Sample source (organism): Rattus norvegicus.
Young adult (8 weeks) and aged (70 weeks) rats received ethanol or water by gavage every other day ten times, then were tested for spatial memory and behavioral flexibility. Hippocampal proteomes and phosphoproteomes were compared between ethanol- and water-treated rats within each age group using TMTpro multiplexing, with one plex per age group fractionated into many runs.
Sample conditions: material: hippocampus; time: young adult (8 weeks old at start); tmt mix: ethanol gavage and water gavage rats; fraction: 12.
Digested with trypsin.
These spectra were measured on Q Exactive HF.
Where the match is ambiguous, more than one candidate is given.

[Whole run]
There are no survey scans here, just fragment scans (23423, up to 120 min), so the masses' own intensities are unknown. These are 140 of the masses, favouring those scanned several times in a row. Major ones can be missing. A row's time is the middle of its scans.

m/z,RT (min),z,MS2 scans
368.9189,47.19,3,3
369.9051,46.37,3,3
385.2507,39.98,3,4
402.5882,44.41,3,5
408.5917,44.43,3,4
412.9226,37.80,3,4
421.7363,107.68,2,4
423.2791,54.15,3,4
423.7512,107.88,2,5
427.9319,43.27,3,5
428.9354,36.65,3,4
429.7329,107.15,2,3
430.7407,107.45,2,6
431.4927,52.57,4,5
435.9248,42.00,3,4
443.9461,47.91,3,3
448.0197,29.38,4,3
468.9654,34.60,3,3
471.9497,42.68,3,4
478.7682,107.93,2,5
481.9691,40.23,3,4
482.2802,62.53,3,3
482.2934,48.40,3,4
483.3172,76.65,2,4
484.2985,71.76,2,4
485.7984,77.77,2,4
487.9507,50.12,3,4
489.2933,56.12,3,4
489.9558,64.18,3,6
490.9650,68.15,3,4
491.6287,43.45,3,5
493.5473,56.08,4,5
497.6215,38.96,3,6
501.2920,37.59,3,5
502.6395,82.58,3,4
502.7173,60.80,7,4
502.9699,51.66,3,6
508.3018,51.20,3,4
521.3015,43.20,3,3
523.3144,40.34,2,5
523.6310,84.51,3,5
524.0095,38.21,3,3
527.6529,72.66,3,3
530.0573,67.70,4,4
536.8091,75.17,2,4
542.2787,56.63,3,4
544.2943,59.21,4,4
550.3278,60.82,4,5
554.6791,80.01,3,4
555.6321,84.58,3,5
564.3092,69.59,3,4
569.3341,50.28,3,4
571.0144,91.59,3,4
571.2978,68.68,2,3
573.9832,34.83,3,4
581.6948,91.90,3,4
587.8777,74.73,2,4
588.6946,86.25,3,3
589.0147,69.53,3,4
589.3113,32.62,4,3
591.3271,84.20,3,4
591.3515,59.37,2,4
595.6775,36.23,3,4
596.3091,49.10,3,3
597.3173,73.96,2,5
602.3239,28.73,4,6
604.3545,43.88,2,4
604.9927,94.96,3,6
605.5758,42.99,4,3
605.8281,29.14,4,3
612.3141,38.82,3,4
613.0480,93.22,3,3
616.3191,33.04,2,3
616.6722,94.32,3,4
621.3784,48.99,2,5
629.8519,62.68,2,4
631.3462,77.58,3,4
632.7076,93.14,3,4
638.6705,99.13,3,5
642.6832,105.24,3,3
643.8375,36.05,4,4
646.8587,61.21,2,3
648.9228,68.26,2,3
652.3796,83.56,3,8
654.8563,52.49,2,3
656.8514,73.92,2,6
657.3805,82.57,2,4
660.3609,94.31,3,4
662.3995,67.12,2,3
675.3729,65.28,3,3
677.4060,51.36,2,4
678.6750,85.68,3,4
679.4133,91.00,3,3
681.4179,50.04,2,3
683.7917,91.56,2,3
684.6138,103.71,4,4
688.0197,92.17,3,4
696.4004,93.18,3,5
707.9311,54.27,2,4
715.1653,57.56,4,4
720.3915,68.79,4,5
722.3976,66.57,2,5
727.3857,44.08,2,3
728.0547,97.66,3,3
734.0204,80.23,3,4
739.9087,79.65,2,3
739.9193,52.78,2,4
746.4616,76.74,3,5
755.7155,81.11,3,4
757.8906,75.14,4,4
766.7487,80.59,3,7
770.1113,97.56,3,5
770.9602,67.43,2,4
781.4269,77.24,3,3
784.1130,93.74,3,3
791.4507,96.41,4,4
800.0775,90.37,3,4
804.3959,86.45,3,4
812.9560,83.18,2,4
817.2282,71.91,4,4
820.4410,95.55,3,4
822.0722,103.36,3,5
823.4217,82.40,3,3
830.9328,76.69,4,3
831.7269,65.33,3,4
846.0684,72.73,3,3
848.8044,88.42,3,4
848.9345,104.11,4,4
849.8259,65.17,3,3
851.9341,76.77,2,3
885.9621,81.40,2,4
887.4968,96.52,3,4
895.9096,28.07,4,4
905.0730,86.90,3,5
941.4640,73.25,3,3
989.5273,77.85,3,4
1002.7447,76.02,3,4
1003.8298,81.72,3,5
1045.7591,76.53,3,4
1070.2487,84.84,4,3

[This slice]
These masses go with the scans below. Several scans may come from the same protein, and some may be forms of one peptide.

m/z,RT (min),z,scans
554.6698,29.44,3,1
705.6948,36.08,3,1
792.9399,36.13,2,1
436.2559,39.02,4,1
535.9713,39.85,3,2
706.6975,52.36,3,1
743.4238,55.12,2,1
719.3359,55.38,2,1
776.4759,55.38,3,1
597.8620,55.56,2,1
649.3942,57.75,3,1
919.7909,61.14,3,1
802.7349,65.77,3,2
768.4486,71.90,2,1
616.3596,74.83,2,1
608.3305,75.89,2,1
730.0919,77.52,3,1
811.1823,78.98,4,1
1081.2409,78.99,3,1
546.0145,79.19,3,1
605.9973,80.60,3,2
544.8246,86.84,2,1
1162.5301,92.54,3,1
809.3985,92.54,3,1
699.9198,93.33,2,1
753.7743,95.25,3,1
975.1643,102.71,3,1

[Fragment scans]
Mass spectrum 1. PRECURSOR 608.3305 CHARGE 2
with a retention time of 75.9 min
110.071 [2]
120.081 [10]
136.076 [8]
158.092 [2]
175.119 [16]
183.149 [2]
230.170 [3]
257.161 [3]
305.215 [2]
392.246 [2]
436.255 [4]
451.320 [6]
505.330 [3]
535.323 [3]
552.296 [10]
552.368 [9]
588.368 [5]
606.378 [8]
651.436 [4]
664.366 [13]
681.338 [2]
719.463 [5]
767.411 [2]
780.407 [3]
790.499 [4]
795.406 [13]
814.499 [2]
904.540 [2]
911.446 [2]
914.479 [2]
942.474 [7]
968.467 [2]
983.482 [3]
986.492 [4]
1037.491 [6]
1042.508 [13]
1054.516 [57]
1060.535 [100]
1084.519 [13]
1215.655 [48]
What each peak is: 175.119: y1; 552.296: y4; 681.338: y5; 780.407: y6; 436.255: b1; 535.323: b2; 664.366: b3; 795.406: b4; 942.474: b5; 158.092: y1-NH3; 257.161: y2-NH3; 767.411: a4; 914.479: a5; 1215.655: p; 120.081: immonium F; 305.215: whole tag
Leading candidate: [TMTpro]-MVEMFVR, high, 99%
From: BRISC and BRCA1-A complex member 1 (Babam1, Q5XIJ6)

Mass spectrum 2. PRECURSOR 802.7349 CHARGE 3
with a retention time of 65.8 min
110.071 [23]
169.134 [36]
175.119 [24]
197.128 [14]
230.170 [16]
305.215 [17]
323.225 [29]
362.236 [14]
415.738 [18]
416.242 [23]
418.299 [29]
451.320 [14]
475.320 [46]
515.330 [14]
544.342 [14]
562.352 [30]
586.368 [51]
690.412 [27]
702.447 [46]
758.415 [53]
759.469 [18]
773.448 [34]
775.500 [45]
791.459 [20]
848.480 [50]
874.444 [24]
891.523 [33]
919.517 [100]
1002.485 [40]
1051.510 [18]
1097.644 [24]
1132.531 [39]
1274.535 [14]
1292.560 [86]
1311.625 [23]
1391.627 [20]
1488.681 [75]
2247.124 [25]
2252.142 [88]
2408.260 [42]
What each peak is: 175.119: y1; 515.330: y5; 586.368: y6; 758.415: y8; 1002.485: y10; 362.236: b1; 475.320: b2; 562.352: b3; 690.412: b4; 791.459: b5; 848.480: b6; 919.517: b7; 1274.535: y12-NH3; 544.342: b3-H2O; 773.448: b5-H2O; 891.523: a7; 169.134: internal-PV-CO; 197.128: internal-PV; 305.215: whole tag
Leading candidate: [TMTpro]-GISQTGAPVC[Carbamidomethyl]EEDGDAGLGIR, high, 99%
From: TP53-binding protein 1 (Tp53bp1, F1M842)

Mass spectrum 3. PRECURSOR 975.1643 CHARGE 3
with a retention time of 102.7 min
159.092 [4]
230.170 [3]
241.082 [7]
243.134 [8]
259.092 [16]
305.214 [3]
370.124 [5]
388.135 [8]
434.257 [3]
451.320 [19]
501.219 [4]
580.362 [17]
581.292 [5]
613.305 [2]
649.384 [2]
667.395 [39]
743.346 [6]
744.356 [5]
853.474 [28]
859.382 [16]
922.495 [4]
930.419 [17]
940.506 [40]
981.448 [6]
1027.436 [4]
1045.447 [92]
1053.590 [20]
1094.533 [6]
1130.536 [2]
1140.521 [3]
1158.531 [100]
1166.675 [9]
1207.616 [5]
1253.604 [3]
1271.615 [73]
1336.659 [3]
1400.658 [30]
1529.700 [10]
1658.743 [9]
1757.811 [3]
What each peak is: 451.320: y1; 580.362: y2; 667.395: y3; 853.474: y4; 940.506: y5; 1053.590: y6; 1166.675: y7; 434.257: b1; 581.292: b2; 744.356: b3; 859.382: b4; 930.419: b5; 1045.447: b6; 1158.531: b7; 1271.615: b8; 1400.658: b9; 1529.700: b10; 1658.743: b11; 1757.811: b12; 649.384: y3-H2O; 922.495: y5-H2O; 981.448: b6-CH4SO; 1027.436: b6-H2O; 1094.533: b7-CH4SO; 1140.521: b7-H2O; 1207.616: b8-CH4SO; 1253.604: b8-H2O; 1336.659: b9-CH4SO; 1130.536: a7; 241.082: internal-EE-H2O; 243.134: internal-LE; 259.092: internal-EE; 370.124: internal-EEE-H2O; 388.135: internal-EEE; 501.219: internal-LEEE; 159.092: immonium W; 305.214: whole tag
Leading candidate: [TMTpro]-EM[Oxidation]YDADLLEEEVIISWSEK[TMTpro], high, 99%
From: Eukaryotic translation initiation factor 5 (Eif5, Q07205)

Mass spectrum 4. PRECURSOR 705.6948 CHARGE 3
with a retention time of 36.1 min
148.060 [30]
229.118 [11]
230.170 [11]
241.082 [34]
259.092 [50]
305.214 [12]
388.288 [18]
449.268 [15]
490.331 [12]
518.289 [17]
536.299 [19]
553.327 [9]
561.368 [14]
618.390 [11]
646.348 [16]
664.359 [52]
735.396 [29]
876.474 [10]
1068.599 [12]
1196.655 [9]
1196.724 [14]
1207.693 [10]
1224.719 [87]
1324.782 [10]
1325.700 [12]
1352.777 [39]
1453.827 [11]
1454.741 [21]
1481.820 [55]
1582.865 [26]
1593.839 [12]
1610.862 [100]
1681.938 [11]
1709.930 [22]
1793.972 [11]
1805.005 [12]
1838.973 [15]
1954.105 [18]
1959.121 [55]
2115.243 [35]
What each peak is: 148.060: y1; 449.268: b2; 536.299: b3; 664.359: b4; 735.396: b5; 1224.719: b7; 1352.777: b8; 1481.820: b9; 1610.862: b10; 1709.930: b11; 1838.973: b12; 259.092: y2-H2O; 518.289: b3-H2O; 646.348: b4-H2O; 1207.693: b7-NH3; 1593.839: b10-NH3; 1196.724: a7; 1324.782: a8; 1453.827: a9; 1582.865: a10; 1681.938: a11; 229.118: internal-EV; 490.331: internal-GK[TMTpro]; 561.368: internal-K[TMTpro]Q; 618.390: internal-GK[TMTpro]Q; 305.214: whole tag
Leading candidate: [TMTpro]-GSSQAGK[TMTpro]QEEVEEE, high, 99%
From: Choline transporter-like protein (Slc44a2, A0A8L2QQY0)

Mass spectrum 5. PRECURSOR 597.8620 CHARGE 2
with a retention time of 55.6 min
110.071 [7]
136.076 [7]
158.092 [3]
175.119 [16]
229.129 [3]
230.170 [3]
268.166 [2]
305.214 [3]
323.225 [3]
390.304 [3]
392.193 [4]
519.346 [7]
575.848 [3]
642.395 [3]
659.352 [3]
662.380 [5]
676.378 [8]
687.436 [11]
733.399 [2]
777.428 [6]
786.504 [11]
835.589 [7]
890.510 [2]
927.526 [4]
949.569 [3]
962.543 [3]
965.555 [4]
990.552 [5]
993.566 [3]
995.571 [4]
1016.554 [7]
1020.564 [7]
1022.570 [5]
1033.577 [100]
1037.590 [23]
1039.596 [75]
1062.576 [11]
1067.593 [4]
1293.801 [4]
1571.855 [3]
What each peak is: 175.119: y1; 676.378: y6; 777.428: y7; 519.346: b2; 687.436: b4; 786.504: b5; 949.569: b6; 158.092: y1-NH3; 229.129: y2-NH3; 392.193: y3-NH3; 659.352: y6-NH3; 390.304: a1; 268.166: internal-PAV; 136.076: immonium Y; 305.214: whole tag
Leading candidate: [TMTpro]-LTPAVYAR, high, 99%
From: Creatine kinase U-type, mitochondrial (Ckmt1, P25809)

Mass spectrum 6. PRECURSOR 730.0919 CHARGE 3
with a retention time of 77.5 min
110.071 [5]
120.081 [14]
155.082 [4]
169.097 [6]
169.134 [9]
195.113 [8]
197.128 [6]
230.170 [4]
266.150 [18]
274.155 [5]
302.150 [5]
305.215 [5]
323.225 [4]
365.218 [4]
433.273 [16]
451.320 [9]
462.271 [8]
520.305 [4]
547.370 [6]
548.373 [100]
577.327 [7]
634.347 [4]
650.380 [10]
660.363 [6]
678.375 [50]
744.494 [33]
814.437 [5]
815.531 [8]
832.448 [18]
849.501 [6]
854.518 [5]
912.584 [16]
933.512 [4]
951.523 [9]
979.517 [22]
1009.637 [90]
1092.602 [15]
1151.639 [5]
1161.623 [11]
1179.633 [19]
What each peak is: 451.320: y1; 548.373: y2; 744.494: y4; 815.531: y5; 912.584: y6; 1009.637: y7; 433.273: b1; 520.305: b2; 577.327: b3; 678.375: b4; 832.448: b6; 979.517: b7; 1092.602: b8; 1179.633: b9; 660.363: b4-H2O; 814.437: b6-H2O; 1161.623: b9-H2O; 650.380: a4; 951.523: a7; 1151.639: a9; 155.082: internal-PG; 169.097: internal-PA; 169.134: internal-PV-CO; 195.113: internal-PP; 197.128: internal-PV; 266.150: internal-PPA; 302.150: internal-PGF; 365.218: internal-PAPV; 462.271: internal-PPAPV; 120.081: immonium F; 305.215: whole tag
Leading candidate: [TMTpro]-QSGTPGFLSPPAPVPK[TMTpro], high, 99%
From: Serine/threonine-protein kinase WNK1 (Wnk1, Q9JIH7)

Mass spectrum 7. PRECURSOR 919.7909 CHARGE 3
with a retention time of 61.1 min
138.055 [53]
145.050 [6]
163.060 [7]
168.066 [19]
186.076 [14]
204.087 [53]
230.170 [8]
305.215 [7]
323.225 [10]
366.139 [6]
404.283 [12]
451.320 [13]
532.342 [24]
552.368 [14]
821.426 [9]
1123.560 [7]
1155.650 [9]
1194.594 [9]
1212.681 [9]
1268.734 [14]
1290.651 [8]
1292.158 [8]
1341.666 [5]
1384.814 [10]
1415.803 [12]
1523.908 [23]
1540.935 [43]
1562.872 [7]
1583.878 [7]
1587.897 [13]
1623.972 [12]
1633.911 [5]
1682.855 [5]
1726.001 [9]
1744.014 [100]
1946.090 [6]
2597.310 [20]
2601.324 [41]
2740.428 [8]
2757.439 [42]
What each peak is: 451.320: y1; 552.368: y2; 404.283: b1; 532.342: b2; 138.055: ox HexNAc fragment; 168.066: ox HexNAc-2H2O; 186.076: ox HexNAc-H2O; 204.087: ox HexNAc; 366.139: ox HexHexNAc; 1540.935: Y0; 1744.014: Y1; 305.215: whole tag
Leading candidate: [TMTpro]-VQPFN[Glycan:HexNAc2Hex5]VTK[TMTpro], fairly high, 90%
From: Lysosome-associated membrane glycoprotein 2 (Lamp2, P17046)

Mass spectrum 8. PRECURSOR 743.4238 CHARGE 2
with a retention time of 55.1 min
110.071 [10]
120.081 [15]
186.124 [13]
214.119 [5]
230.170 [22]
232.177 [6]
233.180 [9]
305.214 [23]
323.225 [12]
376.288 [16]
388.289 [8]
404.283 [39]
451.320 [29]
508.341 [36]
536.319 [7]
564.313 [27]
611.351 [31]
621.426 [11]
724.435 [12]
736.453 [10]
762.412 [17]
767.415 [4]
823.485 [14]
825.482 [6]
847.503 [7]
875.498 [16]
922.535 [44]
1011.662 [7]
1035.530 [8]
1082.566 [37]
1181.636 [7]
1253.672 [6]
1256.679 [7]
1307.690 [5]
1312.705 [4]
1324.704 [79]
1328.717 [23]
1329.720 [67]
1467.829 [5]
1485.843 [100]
What each peak is: 451.320: y1; 611.351: y2; 724.435: y3; 825.482: y4; 922.535: y5; 1082.566: y6; 404.283: b1; 564.313: b2; 762.412: b4; 875.498: b5; 1035.530: b6; 376.288: a1; 536.319: a2; 847.503: a5; 1485.843: p; 305.214: whole tag
Leading candidate: [TMTpro]-VC[Carbamidomethyl]PTIC[Carbamidomethyl]K[TMTpro], high, 99%
From: Insulin receptor (Insr, P15127)

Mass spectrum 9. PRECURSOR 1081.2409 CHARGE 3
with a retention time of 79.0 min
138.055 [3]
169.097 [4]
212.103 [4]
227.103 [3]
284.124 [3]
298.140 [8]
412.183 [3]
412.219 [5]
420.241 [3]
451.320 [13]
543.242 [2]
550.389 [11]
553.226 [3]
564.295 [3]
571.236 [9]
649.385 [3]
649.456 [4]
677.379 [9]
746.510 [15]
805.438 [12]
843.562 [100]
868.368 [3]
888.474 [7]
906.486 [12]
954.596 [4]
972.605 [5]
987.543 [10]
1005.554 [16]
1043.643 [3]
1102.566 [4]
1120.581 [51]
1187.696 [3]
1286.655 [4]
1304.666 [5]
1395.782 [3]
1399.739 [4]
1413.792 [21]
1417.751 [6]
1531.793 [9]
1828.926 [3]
What each peak is: 451.320: y1; 550.389: y2; 649.456: y3; 746.510: y4; 843.562: y5; 972.605: y6; 1043.643: y7; 1187.696: y9; 1413.792: y11; 420.241: b1; 564.295: b3; 677.379: b4; 805.438: b5; 906.486: b6; 1005.554: b7; 1120.581: b8; 1304.666: b10; 1417.751: b11; 1531.793: b12; 1828.926: b15; 954.596: y6-H2O; 1395.782: y11-H2O; 888.474: b6-H2O; 987.543: b7-H2O; 1102.566: b8-H2O; 1286.655: b10-H2O; 1399.739: b11-H2O; 649.385: a4; 169.097: internal-PA; 212.103: internal-NP; 227.103: internal-EP; 284.124: internal-PEG; 298.140: internal-PAE; 412.183: internal-NPAE; 412.219: internal-PSIN; 571.236: internal-PEGSAE
Leading candidate: [TMTpro]-DSGIQTVDPSINPAEPEGSAEPPVVK[TMTpro], high, 99%
From: Pannexin-2 (Panx2, P60571)

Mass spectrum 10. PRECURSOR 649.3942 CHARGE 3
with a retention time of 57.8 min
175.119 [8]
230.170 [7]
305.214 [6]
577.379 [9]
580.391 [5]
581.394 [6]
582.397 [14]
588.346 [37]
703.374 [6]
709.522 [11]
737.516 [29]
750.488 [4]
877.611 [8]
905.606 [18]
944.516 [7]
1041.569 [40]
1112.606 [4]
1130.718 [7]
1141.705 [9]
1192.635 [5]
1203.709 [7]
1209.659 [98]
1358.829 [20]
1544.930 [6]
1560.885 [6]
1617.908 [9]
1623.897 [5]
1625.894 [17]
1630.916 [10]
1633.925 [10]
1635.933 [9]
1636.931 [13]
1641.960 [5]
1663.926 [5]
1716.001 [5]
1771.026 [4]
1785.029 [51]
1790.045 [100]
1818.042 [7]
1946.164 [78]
What each peak is: 175.119: y1; 588.346: y5; 703.374: y6; 944.516: y9; 1041.569: y10; 1112.606: y11; 1209.659: y12; 737.516: b1; 905.606: b3; 1130.718: b6; 1358.829: b8; 1544.930: b10; 1192.635: y12-NH3; 709.522: a1; 877.611: a3; 1946.164: p; 305.214: whole tag
Leading candidate: [TMTpro]-K[TMTpro]PAPGALDVSLNR, high, 99%
From: COP9 signalosome complex subunit 8 (Cops8, Q6P4Z9)

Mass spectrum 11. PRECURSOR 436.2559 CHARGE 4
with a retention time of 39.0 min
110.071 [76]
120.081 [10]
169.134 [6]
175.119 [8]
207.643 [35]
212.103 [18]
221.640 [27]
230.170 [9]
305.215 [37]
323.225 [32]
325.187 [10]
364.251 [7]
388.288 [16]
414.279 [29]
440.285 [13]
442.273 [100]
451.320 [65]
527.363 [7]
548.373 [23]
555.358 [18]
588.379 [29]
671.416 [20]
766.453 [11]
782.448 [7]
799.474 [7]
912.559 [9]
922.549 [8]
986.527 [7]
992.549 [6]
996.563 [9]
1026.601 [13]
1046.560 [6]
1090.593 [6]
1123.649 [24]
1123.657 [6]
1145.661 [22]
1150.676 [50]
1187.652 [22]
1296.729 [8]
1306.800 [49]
What each peak is: 451.320: y1; 588.379: y2; 1090.593: y6; 1187.652: y7; 442.273: b1; 221.640: b1++; 555.358: b2; 766.453: b4; 671.416: y3-CH4SO; 799.474: y4-CH4SO; 912.559: y5-CH4SO; 1026.601: y6-CH4SO; 1123.657: y7-CH4SO; 414.279: a1; 527.363: a2; 212.103: internal-PN; 325.187: internal-LPN; 110.071: immonium H; 305.215: whole tag
Leading candidate: [TMTpro]-HLPNLQM[Oxidation]HK[TMTpro], high, 99%
From: TP53-binding protein 1 (Tp53bp1, F1M842)

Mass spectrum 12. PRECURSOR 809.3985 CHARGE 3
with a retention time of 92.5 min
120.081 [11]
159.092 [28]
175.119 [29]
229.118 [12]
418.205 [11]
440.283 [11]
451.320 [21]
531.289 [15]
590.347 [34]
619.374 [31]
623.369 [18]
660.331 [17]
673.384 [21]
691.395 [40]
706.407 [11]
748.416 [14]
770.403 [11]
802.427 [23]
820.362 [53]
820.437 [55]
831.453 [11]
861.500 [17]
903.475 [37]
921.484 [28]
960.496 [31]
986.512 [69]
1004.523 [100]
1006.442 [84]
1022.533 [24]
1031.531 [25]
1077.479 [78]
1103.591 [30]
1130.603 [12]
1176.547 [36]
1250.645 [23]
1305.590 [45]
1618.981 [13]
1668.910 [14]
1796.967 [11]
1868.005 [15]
What each peak is: 175.119: y1; 418.205: y3; 531.289: y4; 660.331: y5; 820.362: y6; 1006.442: y7; 1077.479: y8; 1176.547: y9; 1305.590: y10; 590.347: b3; 691.395: b4; 820.437: b5; 921.484: b6; 1022.533: b7; 1250.645: b9; 673.384: b4-H2O; 802.427: b5-H2O; 903.475: b6-H2O; 1004.523: b7-H2O; 1103.591: b8-H2O; 229.118: internal-LD; 159.092: immonium W
Leading candidate: [TMTpro]-GLDTETTVEVAWC[Carbamidomethyl]ELQDR, high, 99%
From: Serine/threonine-protein kinase WNK1 (Wnk1, Q9JIH7)

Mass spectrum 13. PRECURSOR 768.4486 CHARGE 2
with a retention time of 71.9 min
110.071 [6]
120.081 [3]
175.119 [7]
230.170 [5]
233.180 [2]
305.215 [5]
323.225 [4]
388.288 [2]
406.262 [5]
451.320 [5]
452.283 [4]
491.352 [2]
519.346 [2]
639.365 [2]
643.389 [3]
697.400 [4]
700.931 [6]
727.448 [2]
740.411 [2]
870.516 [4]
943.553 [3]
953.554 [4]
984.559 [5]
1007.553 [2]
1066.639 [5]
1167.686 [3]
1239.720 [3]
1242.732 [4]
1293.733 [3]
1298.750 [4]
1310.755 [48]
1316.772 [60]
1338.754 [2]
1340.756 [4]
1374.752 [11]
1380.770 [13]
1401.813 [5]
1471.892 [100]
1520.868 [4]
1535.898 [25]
What each peak is: 175.119: y1; 643.389: y7; 870.516: y9; 406.262: b1; 519.346: b2; 1007.553: b7; 953.554: y10-CH4SO; 1066.639: y11-CH4SO; 943.553: b7-CH4SO; 491.352: a2; 1535.898: p; 305.215: whole tag
Leading candidate: [TMTpro]-TLM[Oxidation]NLGGLAVAR, fairly high, 90%
From: Transgelin-2 (Tagln2, Q5XFX0)

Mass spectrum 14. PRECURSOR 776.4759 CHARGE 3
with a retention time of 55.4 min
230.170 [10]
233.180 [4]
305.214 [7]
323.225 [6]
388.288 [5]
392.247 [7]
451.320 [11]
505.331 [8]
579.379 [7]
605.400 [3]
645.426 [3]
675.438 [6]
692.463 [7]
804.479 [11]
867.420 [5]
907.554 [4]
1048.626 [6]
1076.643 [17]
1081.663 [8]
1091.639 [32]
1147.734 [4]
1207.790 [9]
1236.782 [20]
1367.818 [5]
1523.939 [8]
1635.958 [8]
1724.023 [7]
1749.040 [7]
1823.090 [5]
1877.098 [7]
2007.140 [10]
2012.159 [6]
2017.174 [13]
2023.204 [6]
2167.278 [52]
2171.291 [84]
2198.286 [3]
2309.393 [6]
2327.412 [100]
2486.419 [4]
What each peak is: 451.320: y1; 579.379: y2; 692.463: y3; 907.554: y5; 1091.639: y7; 1523.939: y8; 1724.023: y10; 1823.090: y11; 392.247: b1; 505.331: b2; 675.438: b4; 804.479: b5; 1236.782: b6; 1635.958: b10; 1749.040: b11; 1877.098: b12; 2327.412: p; 305.214: whole tag
Leading candidate: [TMTpro]-SIVAEK[TMTpro]PSSQLQK[TMTpro], high, 99%
From: Endonuclease/exonuclease/phosphatase family domain-containing protein 1 (Eepd1, Q5XI74)

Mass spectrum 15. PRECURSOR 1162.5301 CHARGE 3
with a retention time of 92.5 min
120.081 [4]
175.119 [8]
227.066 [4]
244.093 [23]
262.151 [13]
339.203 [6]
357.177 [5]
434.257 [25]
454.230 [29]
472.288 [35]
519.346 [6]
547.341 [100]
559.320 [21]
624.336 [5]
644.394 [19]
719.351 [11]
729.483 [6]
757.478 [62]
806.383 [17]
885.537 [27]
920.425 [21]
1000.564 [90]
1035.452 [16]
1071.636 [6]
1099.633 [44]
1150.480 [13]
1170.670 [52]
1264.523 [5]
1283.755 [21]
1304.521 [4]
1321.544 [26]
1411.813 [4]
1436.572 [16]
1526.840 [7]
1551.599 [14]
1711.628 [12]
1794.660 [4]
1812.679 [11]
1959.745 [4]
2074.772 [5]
What each peak is: 175.119: y1; 262.151: y2; 472.288: y4; 559.320: y5; 719.351: y6; 806.383: y7; 920.425: y8; 1035.452: y9; 1150.480: y10; 1264.523: y11; 1321.544: y12; 1436.572: y13; 1551.599: y14; 1711.628: y15; 1812.679: y16; 1959.745: y17; 2074.772: y18; 434.257: b1; 547.341: b2; 644.394: b3; 757.478: b4; 885.537: b5; 1000.564: b6; 1099.633: b7; 1170.670: b8; 1283.755: b9; 1411.813: b10; 1526.840: b11; 1304.521: y12-NH3; 1794.660: y16-H2O; 519.346: a2; 729.483: a4; 1071.636: a7; 244.093: internal-QD; 339.203: internal-PIQ; 357.177: internal-IQD; 454.230: internal-PIQD; 624.336: internal-PIQDVA; 120.081: immonium F
Leading candidate: [TMTpro]-EIPIQDVAIQDFTC[Carbamidomethyl]DDGNDDNSC[Carbamidomethyl]SPLSR, high, 99%
From: Slit homolog 2 protein (Slit2, Q9WVC1)

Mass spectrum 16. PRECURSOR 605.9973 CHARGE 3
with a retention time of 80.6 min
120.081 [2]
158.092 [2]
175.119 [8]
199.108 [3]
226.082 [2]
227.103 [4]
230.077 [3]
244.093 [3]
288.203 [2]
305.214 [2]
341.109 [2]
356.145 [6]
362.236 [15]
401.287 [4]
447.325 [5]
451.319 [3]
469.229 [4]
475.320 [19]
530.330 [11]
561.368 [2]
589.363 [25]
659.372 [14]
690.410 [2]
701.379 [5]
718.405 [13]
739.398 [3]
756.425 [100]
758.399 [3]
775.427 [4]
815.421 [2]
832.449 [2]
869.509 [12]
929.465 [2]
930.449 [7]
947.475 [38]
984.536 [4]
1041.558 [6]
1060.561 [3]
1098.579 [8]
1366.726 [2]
What each peak is: 175.119: y1; 288.203: y2; 401.287: y3; 530.330: y4; 659.372: y5; 756.425: y6; 869.509: y7; 984.536: y8; 1041.558: y9; 1098.579: y10; 362.236: b1; 475.320: b2; 589.363: b3; 718.405: b4; 775.427: b5; 832.449: b6; 947.475: b7; 1060.561: b8; 158.092: y1-NH3; 739.398: y6-NH3; 701.379: b4-NH3; 758.399: b5-NH3; 815.421: b6-NH3; 929.465: b7-H2O; 930.449: b7-NH3; 447.325: a2; 561.368: a3; 690.410: a4; 199.108: internal-PE-CO; 226.082: internal-NE-H2O; 227.103: internal-PE; 230.077: internal-GGD; 244.093: internal-NE; 356.145: internal-PEE; 469.229: internal-LPEE; 305.214: whole tag
Leading candidate: [TMTpro]-GINEGGDLPEELLR, high, 99%
From: Cytohesin-3 (Cyth3, P97696)

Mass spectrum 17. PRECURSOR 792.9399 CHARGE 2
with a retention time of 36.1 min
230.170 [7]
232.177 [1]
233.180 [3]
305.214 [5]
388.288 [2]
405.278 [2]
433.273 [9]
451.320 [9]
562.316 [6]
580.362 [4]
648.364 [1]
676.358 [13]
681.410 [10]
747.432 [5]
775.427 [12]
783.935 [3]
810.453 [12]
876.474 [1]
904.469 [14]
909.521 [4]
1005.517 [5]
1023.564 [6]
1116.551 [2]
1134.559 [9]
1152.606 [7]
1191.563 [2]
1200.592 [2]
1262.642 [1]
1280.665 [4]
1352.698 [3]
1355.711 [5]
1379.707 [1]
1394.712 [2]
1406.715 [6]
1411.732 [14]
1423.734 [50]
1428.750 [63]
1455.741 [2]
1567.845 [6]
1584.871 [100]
What each peak is: 451.320: y1; 580.362: y2; 681.410: y3; 810.453: y4; 909.521: y5; 1023.564: y6; 1152.606: y7; 433.273: b1; 562.316: b2; 676.358: b3; 775.427: b4; 904.469: b5; 1005.517: b6; 1134.559: b7; 1116.551: b7-H2O; 405.278: a1; 648.364: a3; 747.432: a4; 876.474: a5; 783.935: p-H2O++; 1584.871: p; 305.214: whole tag
Leading candidate: [TMTpro]-QENVETEK[TMTpro], high, 99%
From: Kinesin heavy chain isoform 5C (Kif5c, P56536)

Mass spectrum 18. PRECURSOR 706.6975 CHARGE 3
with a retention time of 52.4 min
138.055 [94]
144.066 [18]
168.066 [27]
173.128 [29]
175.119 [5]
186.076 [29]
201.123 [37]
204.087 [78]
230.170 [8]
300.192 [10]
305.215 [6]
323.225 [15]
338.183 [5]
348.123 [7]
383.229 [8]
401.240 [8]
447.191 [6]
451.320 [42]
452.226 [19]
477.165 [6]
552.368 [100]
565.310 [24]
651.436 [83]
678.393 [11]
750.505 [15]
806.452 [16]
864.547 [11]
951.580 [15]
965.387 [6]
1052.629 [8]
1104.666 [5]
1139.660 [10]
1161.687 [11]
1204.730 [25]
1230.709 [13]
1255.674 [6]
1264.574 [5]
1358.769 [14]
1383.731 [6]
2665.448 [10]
What each peak is: nothing assigned
Leading candidate: unknown

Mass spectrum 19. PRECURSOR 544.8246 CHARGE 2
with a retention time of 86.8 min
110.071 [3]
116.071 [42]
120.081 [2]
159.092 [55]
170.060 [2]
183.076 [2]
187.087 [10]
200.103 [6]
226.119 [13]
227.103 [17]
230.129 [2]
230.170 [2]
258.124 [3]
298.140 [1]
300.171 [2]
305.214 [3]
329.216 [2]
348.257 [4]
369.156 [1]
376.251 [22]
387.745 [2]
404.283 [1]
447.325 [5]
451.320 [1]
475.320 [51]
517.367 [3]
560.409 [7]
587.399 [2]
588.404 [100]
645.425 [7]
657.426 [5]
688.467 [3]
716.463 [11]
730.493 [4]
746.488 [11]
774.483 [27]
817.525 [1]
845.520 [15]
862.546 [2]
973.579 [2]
What each peak is: 116.071: y1; 376.251: b1; 475.320: b2; 588.404: b3; 774.483: b4; 845.520: b5; 973.579: b6; 226.119: y2-H2O; 227.103: y2-NH3; 298.140: y3-NH3; 348.257: a1; 447.325: a2; 560.409: a3; 746.488: a4; 817.525: a5; 200.103: internal-AQ; 230.129: internal-WA-CO; 258.124: internal-WA; 300.171: internal-LW; 159.092: immonium W; 305.214: whole tag
Leading candidate: [TMTpro]-AVLWAQP, high, 99%
From: Autophagy-related protein 16-1 (Atg16l1, A0A0G2K9U6)

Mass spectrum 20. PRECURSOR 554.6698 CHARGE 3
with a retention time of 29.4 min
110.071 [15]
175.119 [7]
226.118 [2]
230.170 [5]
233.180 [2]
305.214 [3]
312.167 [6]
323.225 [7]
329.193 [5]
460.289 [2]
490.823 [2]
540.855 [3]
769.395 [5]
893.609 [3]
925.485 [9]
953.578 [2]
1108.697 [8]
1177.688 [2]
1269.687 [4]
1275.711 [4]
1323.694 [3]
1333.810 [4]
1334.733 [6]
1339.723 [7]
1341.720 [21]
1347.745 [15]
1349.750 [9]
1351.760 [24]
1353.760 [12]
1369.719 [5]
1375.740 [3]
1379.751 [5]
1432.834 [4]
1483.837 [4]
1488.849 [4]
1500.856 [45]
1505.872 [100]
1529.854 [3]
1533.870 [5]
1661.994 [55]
What each peak is: 175.119: y1; 329.193: y3; 769.395: y7; 925.485: y9; 893.609: b3; 490.823: b4++; 1108.697: b5; 1333.810: b7; 312.167: y3-NH3; 1661.994: p; 305.214: whole tag
Leading candidate: [TMTpro]-K[TMTpro]GVSQPQPGR, fairly high, 90%
From: Transgelin-2 (Tagln2, Q5XFX0)

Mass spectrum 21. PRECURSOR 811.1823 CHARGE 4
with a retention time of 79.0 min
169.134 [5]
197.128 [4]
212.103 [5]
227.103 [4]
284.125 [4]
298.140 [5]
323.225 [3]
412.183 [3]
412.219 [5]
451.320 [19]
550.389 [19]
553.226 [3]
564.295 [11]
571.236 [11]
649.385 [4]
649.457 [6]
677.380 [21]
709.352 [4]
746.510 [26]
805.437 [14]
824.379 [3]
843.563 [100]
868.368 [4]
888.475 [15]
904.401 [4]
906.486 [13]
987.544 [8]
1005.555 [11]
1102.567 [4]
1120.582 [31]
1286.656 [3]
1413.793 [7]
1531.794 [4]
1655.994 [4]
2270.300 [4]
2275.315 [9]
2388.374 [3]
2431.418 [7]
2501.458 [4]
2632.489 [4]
The same neutral mass as scan 9, in a different charge state and at about the same time. The peaks in common include that scan's b8, b12, y1, y2, y3, y4, y5 and y11.
What each peak is: 451.320: y1; 550.389: y2; 649.457: y3; 746.510: y4; 843.563: y5; 1413.793: y11; 564.295: b3; 677.380: b4; 805.437: b5; 906.486: b6; 1005.555: b7; 1120.582: b8; 1531.794: b12; 888.475: b6-H2O; 987.544: b7-H2O; 1102.567: b8-H2O; 1286.656: b10-H2O; 649.385: a4; 169.134: internal-PV-CO; 197.128: internal-PV; 212.103: internal-NP; 227.103: internal-EP; 284.125: internal-PEG; 298.140: internal-PAE; 412.183: internal-NPAE; 412.219: internal-PSIN; 571.236: internal-PEGSAE
Leading candidate: [TMTpro]-DSGIQTVDPSINPAEPEGSAEPPVVK[TMTpro], high, 99%
From: Pannexin-2 (Panx2, P60571)

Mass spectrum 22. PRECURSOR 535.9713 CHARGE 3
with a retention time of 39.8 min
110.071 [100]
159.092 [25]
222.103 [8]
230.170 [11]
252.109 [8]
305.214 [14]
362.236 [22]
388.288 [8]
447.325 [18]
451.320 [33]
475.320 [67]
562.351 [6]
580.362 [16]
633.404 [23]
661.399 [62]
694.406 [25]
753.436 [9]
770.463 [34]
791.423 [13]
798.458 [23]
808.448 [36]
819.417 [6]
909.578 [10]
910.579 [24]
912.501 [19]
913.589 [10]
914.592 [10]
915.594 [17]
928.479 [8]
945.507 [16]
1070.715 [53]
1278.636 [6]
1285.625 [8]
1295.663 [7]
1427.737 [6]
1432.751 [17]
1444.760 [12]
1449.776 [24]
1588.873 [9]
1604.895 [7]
What each peak is: 451.320: y1; 580.362: y2; 694.406: y3; 808.448: y4; 945.507: y5; 362.236: b1; 475.320: b2; 661.399: b3; 798.458: b4; 912.501: b5; 562.351: y2-H2O; 791.423: y4-NH3; 928.479: y5-NH3; 447.325: a2; 633.404: a3; 770.463: a4; 252.109: internal-HN; 110.071: immonium H; 159.092: immonium W; 305.214: whole tag
Leading candidate: [TMTpro]-GIWHNNEK[TMTpro], high, 99%
From: Creatine kinase U-type, mitochondrial (Ckmt1, P25809)

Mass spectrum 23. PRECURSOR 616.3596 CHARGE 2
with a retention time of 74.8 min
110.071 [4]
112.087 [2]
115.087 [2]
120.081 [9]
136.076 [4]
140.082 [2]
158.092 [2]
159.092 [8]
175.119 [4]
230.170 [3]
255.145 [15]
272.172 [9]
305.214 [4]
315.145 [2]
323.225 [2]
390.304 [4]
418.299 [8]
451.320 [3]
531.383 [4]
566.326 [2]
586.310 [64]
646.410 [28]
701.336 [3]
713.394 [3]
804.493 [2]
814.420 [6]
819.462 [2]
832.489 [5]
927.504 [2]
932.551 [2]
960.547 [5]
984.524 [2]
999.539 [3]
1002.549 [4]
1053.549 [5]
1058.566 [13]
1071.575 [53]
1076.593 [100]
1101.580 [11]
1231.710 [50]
What each peak is: 175.119: y1; 272.172: y2; 586.310: y4; 701.336: y5; 814.420: y6; 418.299: b1; 531.383: b2; 646.410: b3; 832.489: b4; 960.547: b5; 158.092: y1-NH3; 255.145: y2-NH3; 390.304: a1; 804.493: a4; 932.551: a5; 1231.710: p; 112.087: immonium R-NH3; 159.092: immonium W; 305.214: whole tag
Leading candidate: [TMTpro]-ILDWQPR, high, 99%
From: TP53-binding protein 1 (Tp53bp1, F1M842)

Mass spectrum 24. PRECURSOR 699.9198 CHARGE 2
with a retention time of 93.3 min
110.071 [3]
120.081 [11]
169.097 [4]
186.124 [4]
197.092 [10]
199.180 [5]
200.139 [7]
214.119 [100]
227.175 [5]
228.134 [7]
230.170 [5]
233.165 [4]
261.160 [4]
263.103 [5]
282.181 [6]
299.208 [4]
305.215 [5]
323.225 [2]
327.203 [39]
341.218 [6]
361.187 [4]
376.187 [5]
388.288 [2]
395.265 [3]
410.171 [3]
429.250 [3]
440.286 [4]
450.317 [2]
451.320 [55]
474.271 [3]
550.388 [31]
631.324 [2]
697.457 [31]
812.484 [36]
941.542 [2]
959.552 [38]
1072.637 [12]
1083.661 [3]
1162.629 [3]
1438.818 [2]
What each peak is: 451.320: y1; 550.388: y2; 697.457: y3; 812.484: y4; 959.552: y5; 1072.637: y6; 214.119: b2; 327.203: b3; 440.286: b4; 941.542: y5-H2O; 197.092: b2-NH3; 186.124: a2; 299.208: a3; 199.180: internal-IL-CO; 200.139: internal-NI-CO; 227.175: internal-IL; 228.134: internal-NI; 233.165: internal-LF-CO; 261.160: internal-LF; 263.103: internal-FD; 341.218: internal-NIL; 376.187: internal-LFD; 410.171: internal-FDF; 120.081: immonium F; 305.215: whole tag
Leading candidate: VNILFDFVK[TMTpro], high, 99%
From: Eukaryotic translation initiation factor 5 (Eif5, Q07205)

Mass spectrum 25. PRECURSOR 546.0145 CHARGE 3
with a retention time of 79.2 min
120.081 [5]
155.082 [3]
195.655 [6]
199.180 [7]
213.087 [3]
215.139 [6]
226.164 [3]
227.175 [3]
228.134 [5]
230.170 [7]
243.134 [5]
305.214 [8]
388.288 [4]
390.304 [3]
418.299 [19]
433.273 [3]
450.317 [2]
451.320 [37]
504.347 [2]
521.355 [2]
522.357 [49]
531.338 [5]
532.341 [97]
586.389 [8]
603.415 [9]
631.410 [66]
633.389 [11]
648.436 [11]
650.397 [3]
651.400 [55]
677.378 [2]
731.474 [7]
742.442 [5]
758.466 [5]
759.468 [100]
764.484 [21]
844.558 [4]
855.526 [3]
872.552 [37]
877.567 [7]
What each peak is: 451.320: y1; 226.164: y1++; 522.357: y2; 651.400: y3; 764.484: y4; 877.567: y5; 418.299: b1; 532.341: b2; 631.410: b3; 759.468: b4; 872.552: b5; 633.389: y3-H2O; 742.442: b4-NH3; 855.526: b5-NH3; 390.304: a1; 504.347: a2; 603.415: a3; 731.474: a4; 844.558: a5; 199.180: internal-LI-CO; 215.139: internal-IE-CO; 227.175: internal-LI; 228.134: internal-VQ; 243.134: internal-IE; 305.214: whole tag
Leading candidate: [TMTpro]-INVQLIEAK[TMTpro], high, 99%
From: Phospholipid-transporting ATPase (Atp11c, D3ZFC5)

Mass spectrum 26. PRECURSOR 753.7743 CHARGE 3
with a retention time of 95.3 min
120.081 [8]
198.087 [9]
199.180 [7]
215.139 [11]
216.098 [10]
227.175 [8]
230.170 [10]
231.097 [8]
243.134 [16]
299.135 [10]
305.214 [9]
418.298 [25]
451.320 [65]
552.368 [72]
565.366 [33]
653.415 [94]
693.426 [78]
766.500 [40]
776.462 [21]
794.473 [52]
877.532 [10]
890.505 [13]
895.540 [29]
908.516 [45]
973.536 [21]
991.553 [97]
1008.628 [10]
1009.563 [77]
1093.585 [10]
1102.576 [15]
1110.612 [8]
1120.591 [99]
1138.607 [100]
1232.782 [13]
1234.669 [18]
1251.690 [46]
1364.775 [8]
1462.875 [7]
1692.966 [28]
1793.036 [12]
What each peak is: 451.320: y1; 552.368: y2; 653.415: y3; 766.500: y4; 895.540: y5; 1008.628: y6; 418.298: b1; 565.366: b2; 693.426: b3; 794.473: b4; 908.516: b5; 1009.563: b6; 1138.607: b7; 1251.690: b8; 1364.775: b9; 877.532: y5-H2O; 776.462: b4-H2O; 890.505: b5-H2O; 991.553: b6-H2O; 1120.591: b7-H2O; 1234.669: b8-NH3; 1110.612: a7; 198.087: internal-TN-H2O; 199.180: internal-LL-CO; 215.139: internal-LT; 216.098: internal-TN; 227.175: internal-LL; 231.097: internal-TE; 243.134: internal-EL; 120.081: immonium F; 305.214: whole tag
Leading candidate: [TMTpro]-LFQTNTELLELTTK[TMTpro], high, 99%
From: Phospholipid-transporting ATPase (Atp11c, D3ZFC5)

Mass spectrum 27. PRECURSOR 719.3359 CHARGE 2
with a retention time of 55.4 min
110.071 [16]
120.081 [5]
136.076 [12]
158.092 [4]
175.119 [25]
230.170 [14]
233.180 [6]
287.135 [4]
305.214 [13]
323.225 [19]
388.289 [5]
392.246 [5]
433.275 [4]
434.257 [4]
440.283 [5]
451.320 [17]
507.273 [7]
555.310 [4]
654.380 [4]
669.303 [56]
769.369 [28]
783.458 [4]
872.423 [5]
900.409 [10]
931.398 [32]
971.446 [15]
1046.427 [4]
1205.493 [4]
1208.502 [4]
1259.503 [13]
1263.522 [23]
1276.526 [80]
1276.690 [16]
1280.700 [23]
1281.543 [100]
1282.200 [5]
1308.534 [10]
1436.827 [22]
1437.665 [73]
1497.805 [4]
What each peak is: 175.119: y1; 669.303: y5; 931.398: y7; 1046.427: y8; 392.246: b1; 507.273: b2; 769.369: b4; 900.409: b5; 971.446: b6; 158.092: y1-NH3; 287.135: y2-NH3; 1437.665: p; 120.081: immonium F; 136.076: immonium Y; 305.214: whole tag
Leading candidate: [TMTpro]-SDFDMAYER, high, 99%
From: Patatin-like phospholipase domain containing 6 (Pnpla6, M0R715)

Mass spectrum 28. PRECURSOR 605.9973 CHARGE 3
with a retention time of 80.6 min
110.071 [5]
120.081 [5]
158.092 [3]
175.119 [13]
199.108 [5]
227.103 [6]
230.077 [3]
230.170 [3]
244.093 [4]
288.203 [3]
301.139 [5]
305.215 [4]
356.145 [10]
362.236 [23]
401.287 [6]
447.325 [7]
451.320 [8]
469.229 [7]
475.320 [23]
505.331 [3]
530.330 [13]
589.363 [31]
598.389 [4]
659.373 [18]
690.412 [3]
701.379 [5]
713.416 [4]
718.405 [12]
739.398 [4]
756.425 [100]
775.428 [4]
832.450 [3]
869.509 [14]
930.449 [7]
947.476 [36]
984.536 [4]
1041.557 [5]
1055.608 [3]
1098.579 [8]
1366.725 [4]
Same precursor as scan 16 and at about the same time. Recurring here: scan 16's y3, y4, y5, y6, y7, y8, y9 and y10.
What each peak is: 175.119: y1; 288.203: y2; 401.287: y3; 530.330: y4; 659.373: y5; 756.425: y6; 869.509: y7; 984.536: y8; 1041.557: y9; 1098.579: y10; 362.236: b1; 475.320: b2; 589.363: b3; 718.405: b4; 775.428: b5; 832.450: b6; 947.476: b7; 158.092: y1-NH3; 739.398: y6-NH3; 701.379: b4-NH3; 930.449: b7-NH3; 447.325: a2; 690.412: a4; 199.108: internal-PE-CO; 227.103: internal-PE; 230.077: internal-GGD; 244.093: internal-NE; 356.145: internal-PEE; 469.229: internal-LPEE; 305.215: whole tag
Leading candidate: [TMTpro]-GINEGGDLPEELLR, high, 99%
From: Cytohesin-3 (Cyth3, P97696)

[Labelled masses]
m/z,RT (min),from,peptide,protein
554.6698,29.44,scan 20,[TMTpro]-K[TMTpro]GVSQPQPGR,Tagln2
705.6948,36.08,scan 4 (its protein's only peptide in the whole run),[TMTpro]-GSSQAGK[TMTpro]QEEVEEE,Slc44a2 (rests on one peptide)
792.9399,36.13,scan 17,[TMTpro]-QENVETEK[TMTpro],Kif5c
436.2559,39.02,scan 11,[TMTpro]-HLPNLQM[Oxidation]HK[TMTpro],Tp53bp1
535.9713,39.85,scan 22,[TMTpro]-GIWHNNEK[TMTpro],Ckmt1
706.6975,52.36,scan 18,not assigned,-
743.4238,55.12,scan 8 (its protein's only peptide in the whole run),[TMTpro]-VC[Carbamidomethyl]PTIC[Carbamidomethyl]K[TMTpro],Insr (rests on one peptide)
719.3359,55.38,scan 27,[TMTpro]-SDFDMAYER,Pnpla6
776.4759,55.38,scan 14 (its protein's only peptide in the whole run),[TMTpro]-SIVAEK[TMTpro]PSSQLQK[TMTpro],Eepd1 (rests on one peptide)
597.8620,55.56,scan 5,[TMTpro]-LTPAVYAR,Ckmt1
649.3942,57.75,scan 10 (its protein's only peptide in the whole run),[TMTpro]-K[TMTpro]PAPGALDVSLNR,Cops8 (rests on one peptide)
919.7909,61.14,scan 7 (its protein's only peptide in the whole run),[TMTpro]-VQPFN[Glycan:HexNAc2Hex5]VTK[TMTpro],Lamp2 (rests on one peptide)
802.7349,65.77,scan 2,[TMTpro]-GISQTGAPVC[Carbamidomethyl]EEDGDAGLGIR,Tp53bp1
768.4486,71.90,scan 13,[TMTpro]-TLM[Oxidation]NLGGLAVAR,Tagln2
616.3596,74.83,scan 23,[TMTpro]-ILDWQPR,Tp53bp1
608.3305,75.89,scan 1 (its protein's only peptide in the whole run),[TMTpro]-MVEMFVR,Babam1 (rests on one peptide)
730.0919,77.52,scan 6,[TMTpro]-QSGTPGFLSPPAPVPK[TMTpro],Wnk1
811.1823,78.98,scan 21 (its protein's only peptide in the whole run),[TMTpro]-DSGIQTVDPSINPAEPEGSAEPPVVK[TMTpro],Panx2 (rests on one peptide)
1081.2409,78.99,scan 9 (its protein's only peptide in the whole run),[TMTpro]-DSGIQTVDPSINPAEPEGSAEPPVVK[TMTpro],Panx2 (rests on one peptide)
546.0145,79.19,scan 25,[TMTpro]-INVQLIEAK[TMTpro],Atp11c
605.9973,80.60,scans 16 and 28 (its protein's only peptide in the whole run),[TMTpro]-GINEGGDLPEELLR,Cyth3 (rests on one peptide)
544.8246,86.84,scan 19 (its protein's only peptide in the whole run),[TMTpro]-AVLWAQP,Atg16l1 (rests on one peptide)
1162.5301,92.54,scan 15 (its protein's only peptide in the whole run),[TMTpro]-EIPIQDVAIQDFTC[Carbamidomethyl]DDGNDDNSC[Carbamidomethyl]SPLSR,Slit2 (rests on one peptide)
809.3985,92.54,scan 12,[TMTpro]-GLDTETTVEVAWC[Carbamidomethyl]ELQDR,Wnk1
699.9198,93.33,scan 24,VNILFDFVK[TMTpro],Eif5
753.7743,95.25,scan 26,[TMTpro]-LFQTNTELLELTTK[TMTpro],Atp11c
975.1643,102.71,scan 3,[TMTpro]-EM[Oxidation]YDADLLEEEVIISWSEK[TMTpro],Eif5

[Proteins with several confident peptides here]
- Scans 2, 11 and 23: 3 peptides of TP53-binding protein 1 (Tp53bp1, F1M842). These scans cover residues 51-59, 1366-1386 and 1859-1865 of its 1972 residues.
- Scans 3 and 24: 2 peptides of Eukaryotic translation initiation factor 5 (Eif5, Q07205). These scans cover residues 238-246 and 337-355 of its 429 residues.
- Scans 5 and 22: 2 peptides of Creatine kinase U-type, mitochondrial (Ckmt1, P25809). These scans cover residues 68-75 and 250-257 of its 418 residues.
- Scans 6 and 12: 2 peptides of Serine/threonine-protein kinase WNK1 (Wnk1, Q9JIH7). These scans cover residues 9-24 and 238-255 of its 2126 residues.
- Scans 13 and 20: 2 peptides of Transgelin-2 (Tagln2, Q5XFX0). These scans cover residues 40-49 and 128-139 of its 199 residues.
- Scans 25 and 26: 2 peptides of Phospholipid-transporting ATPase (Atp11c, D3ZFC5). These scans cover residues 611-619 and 690-703 of its 1151 residues.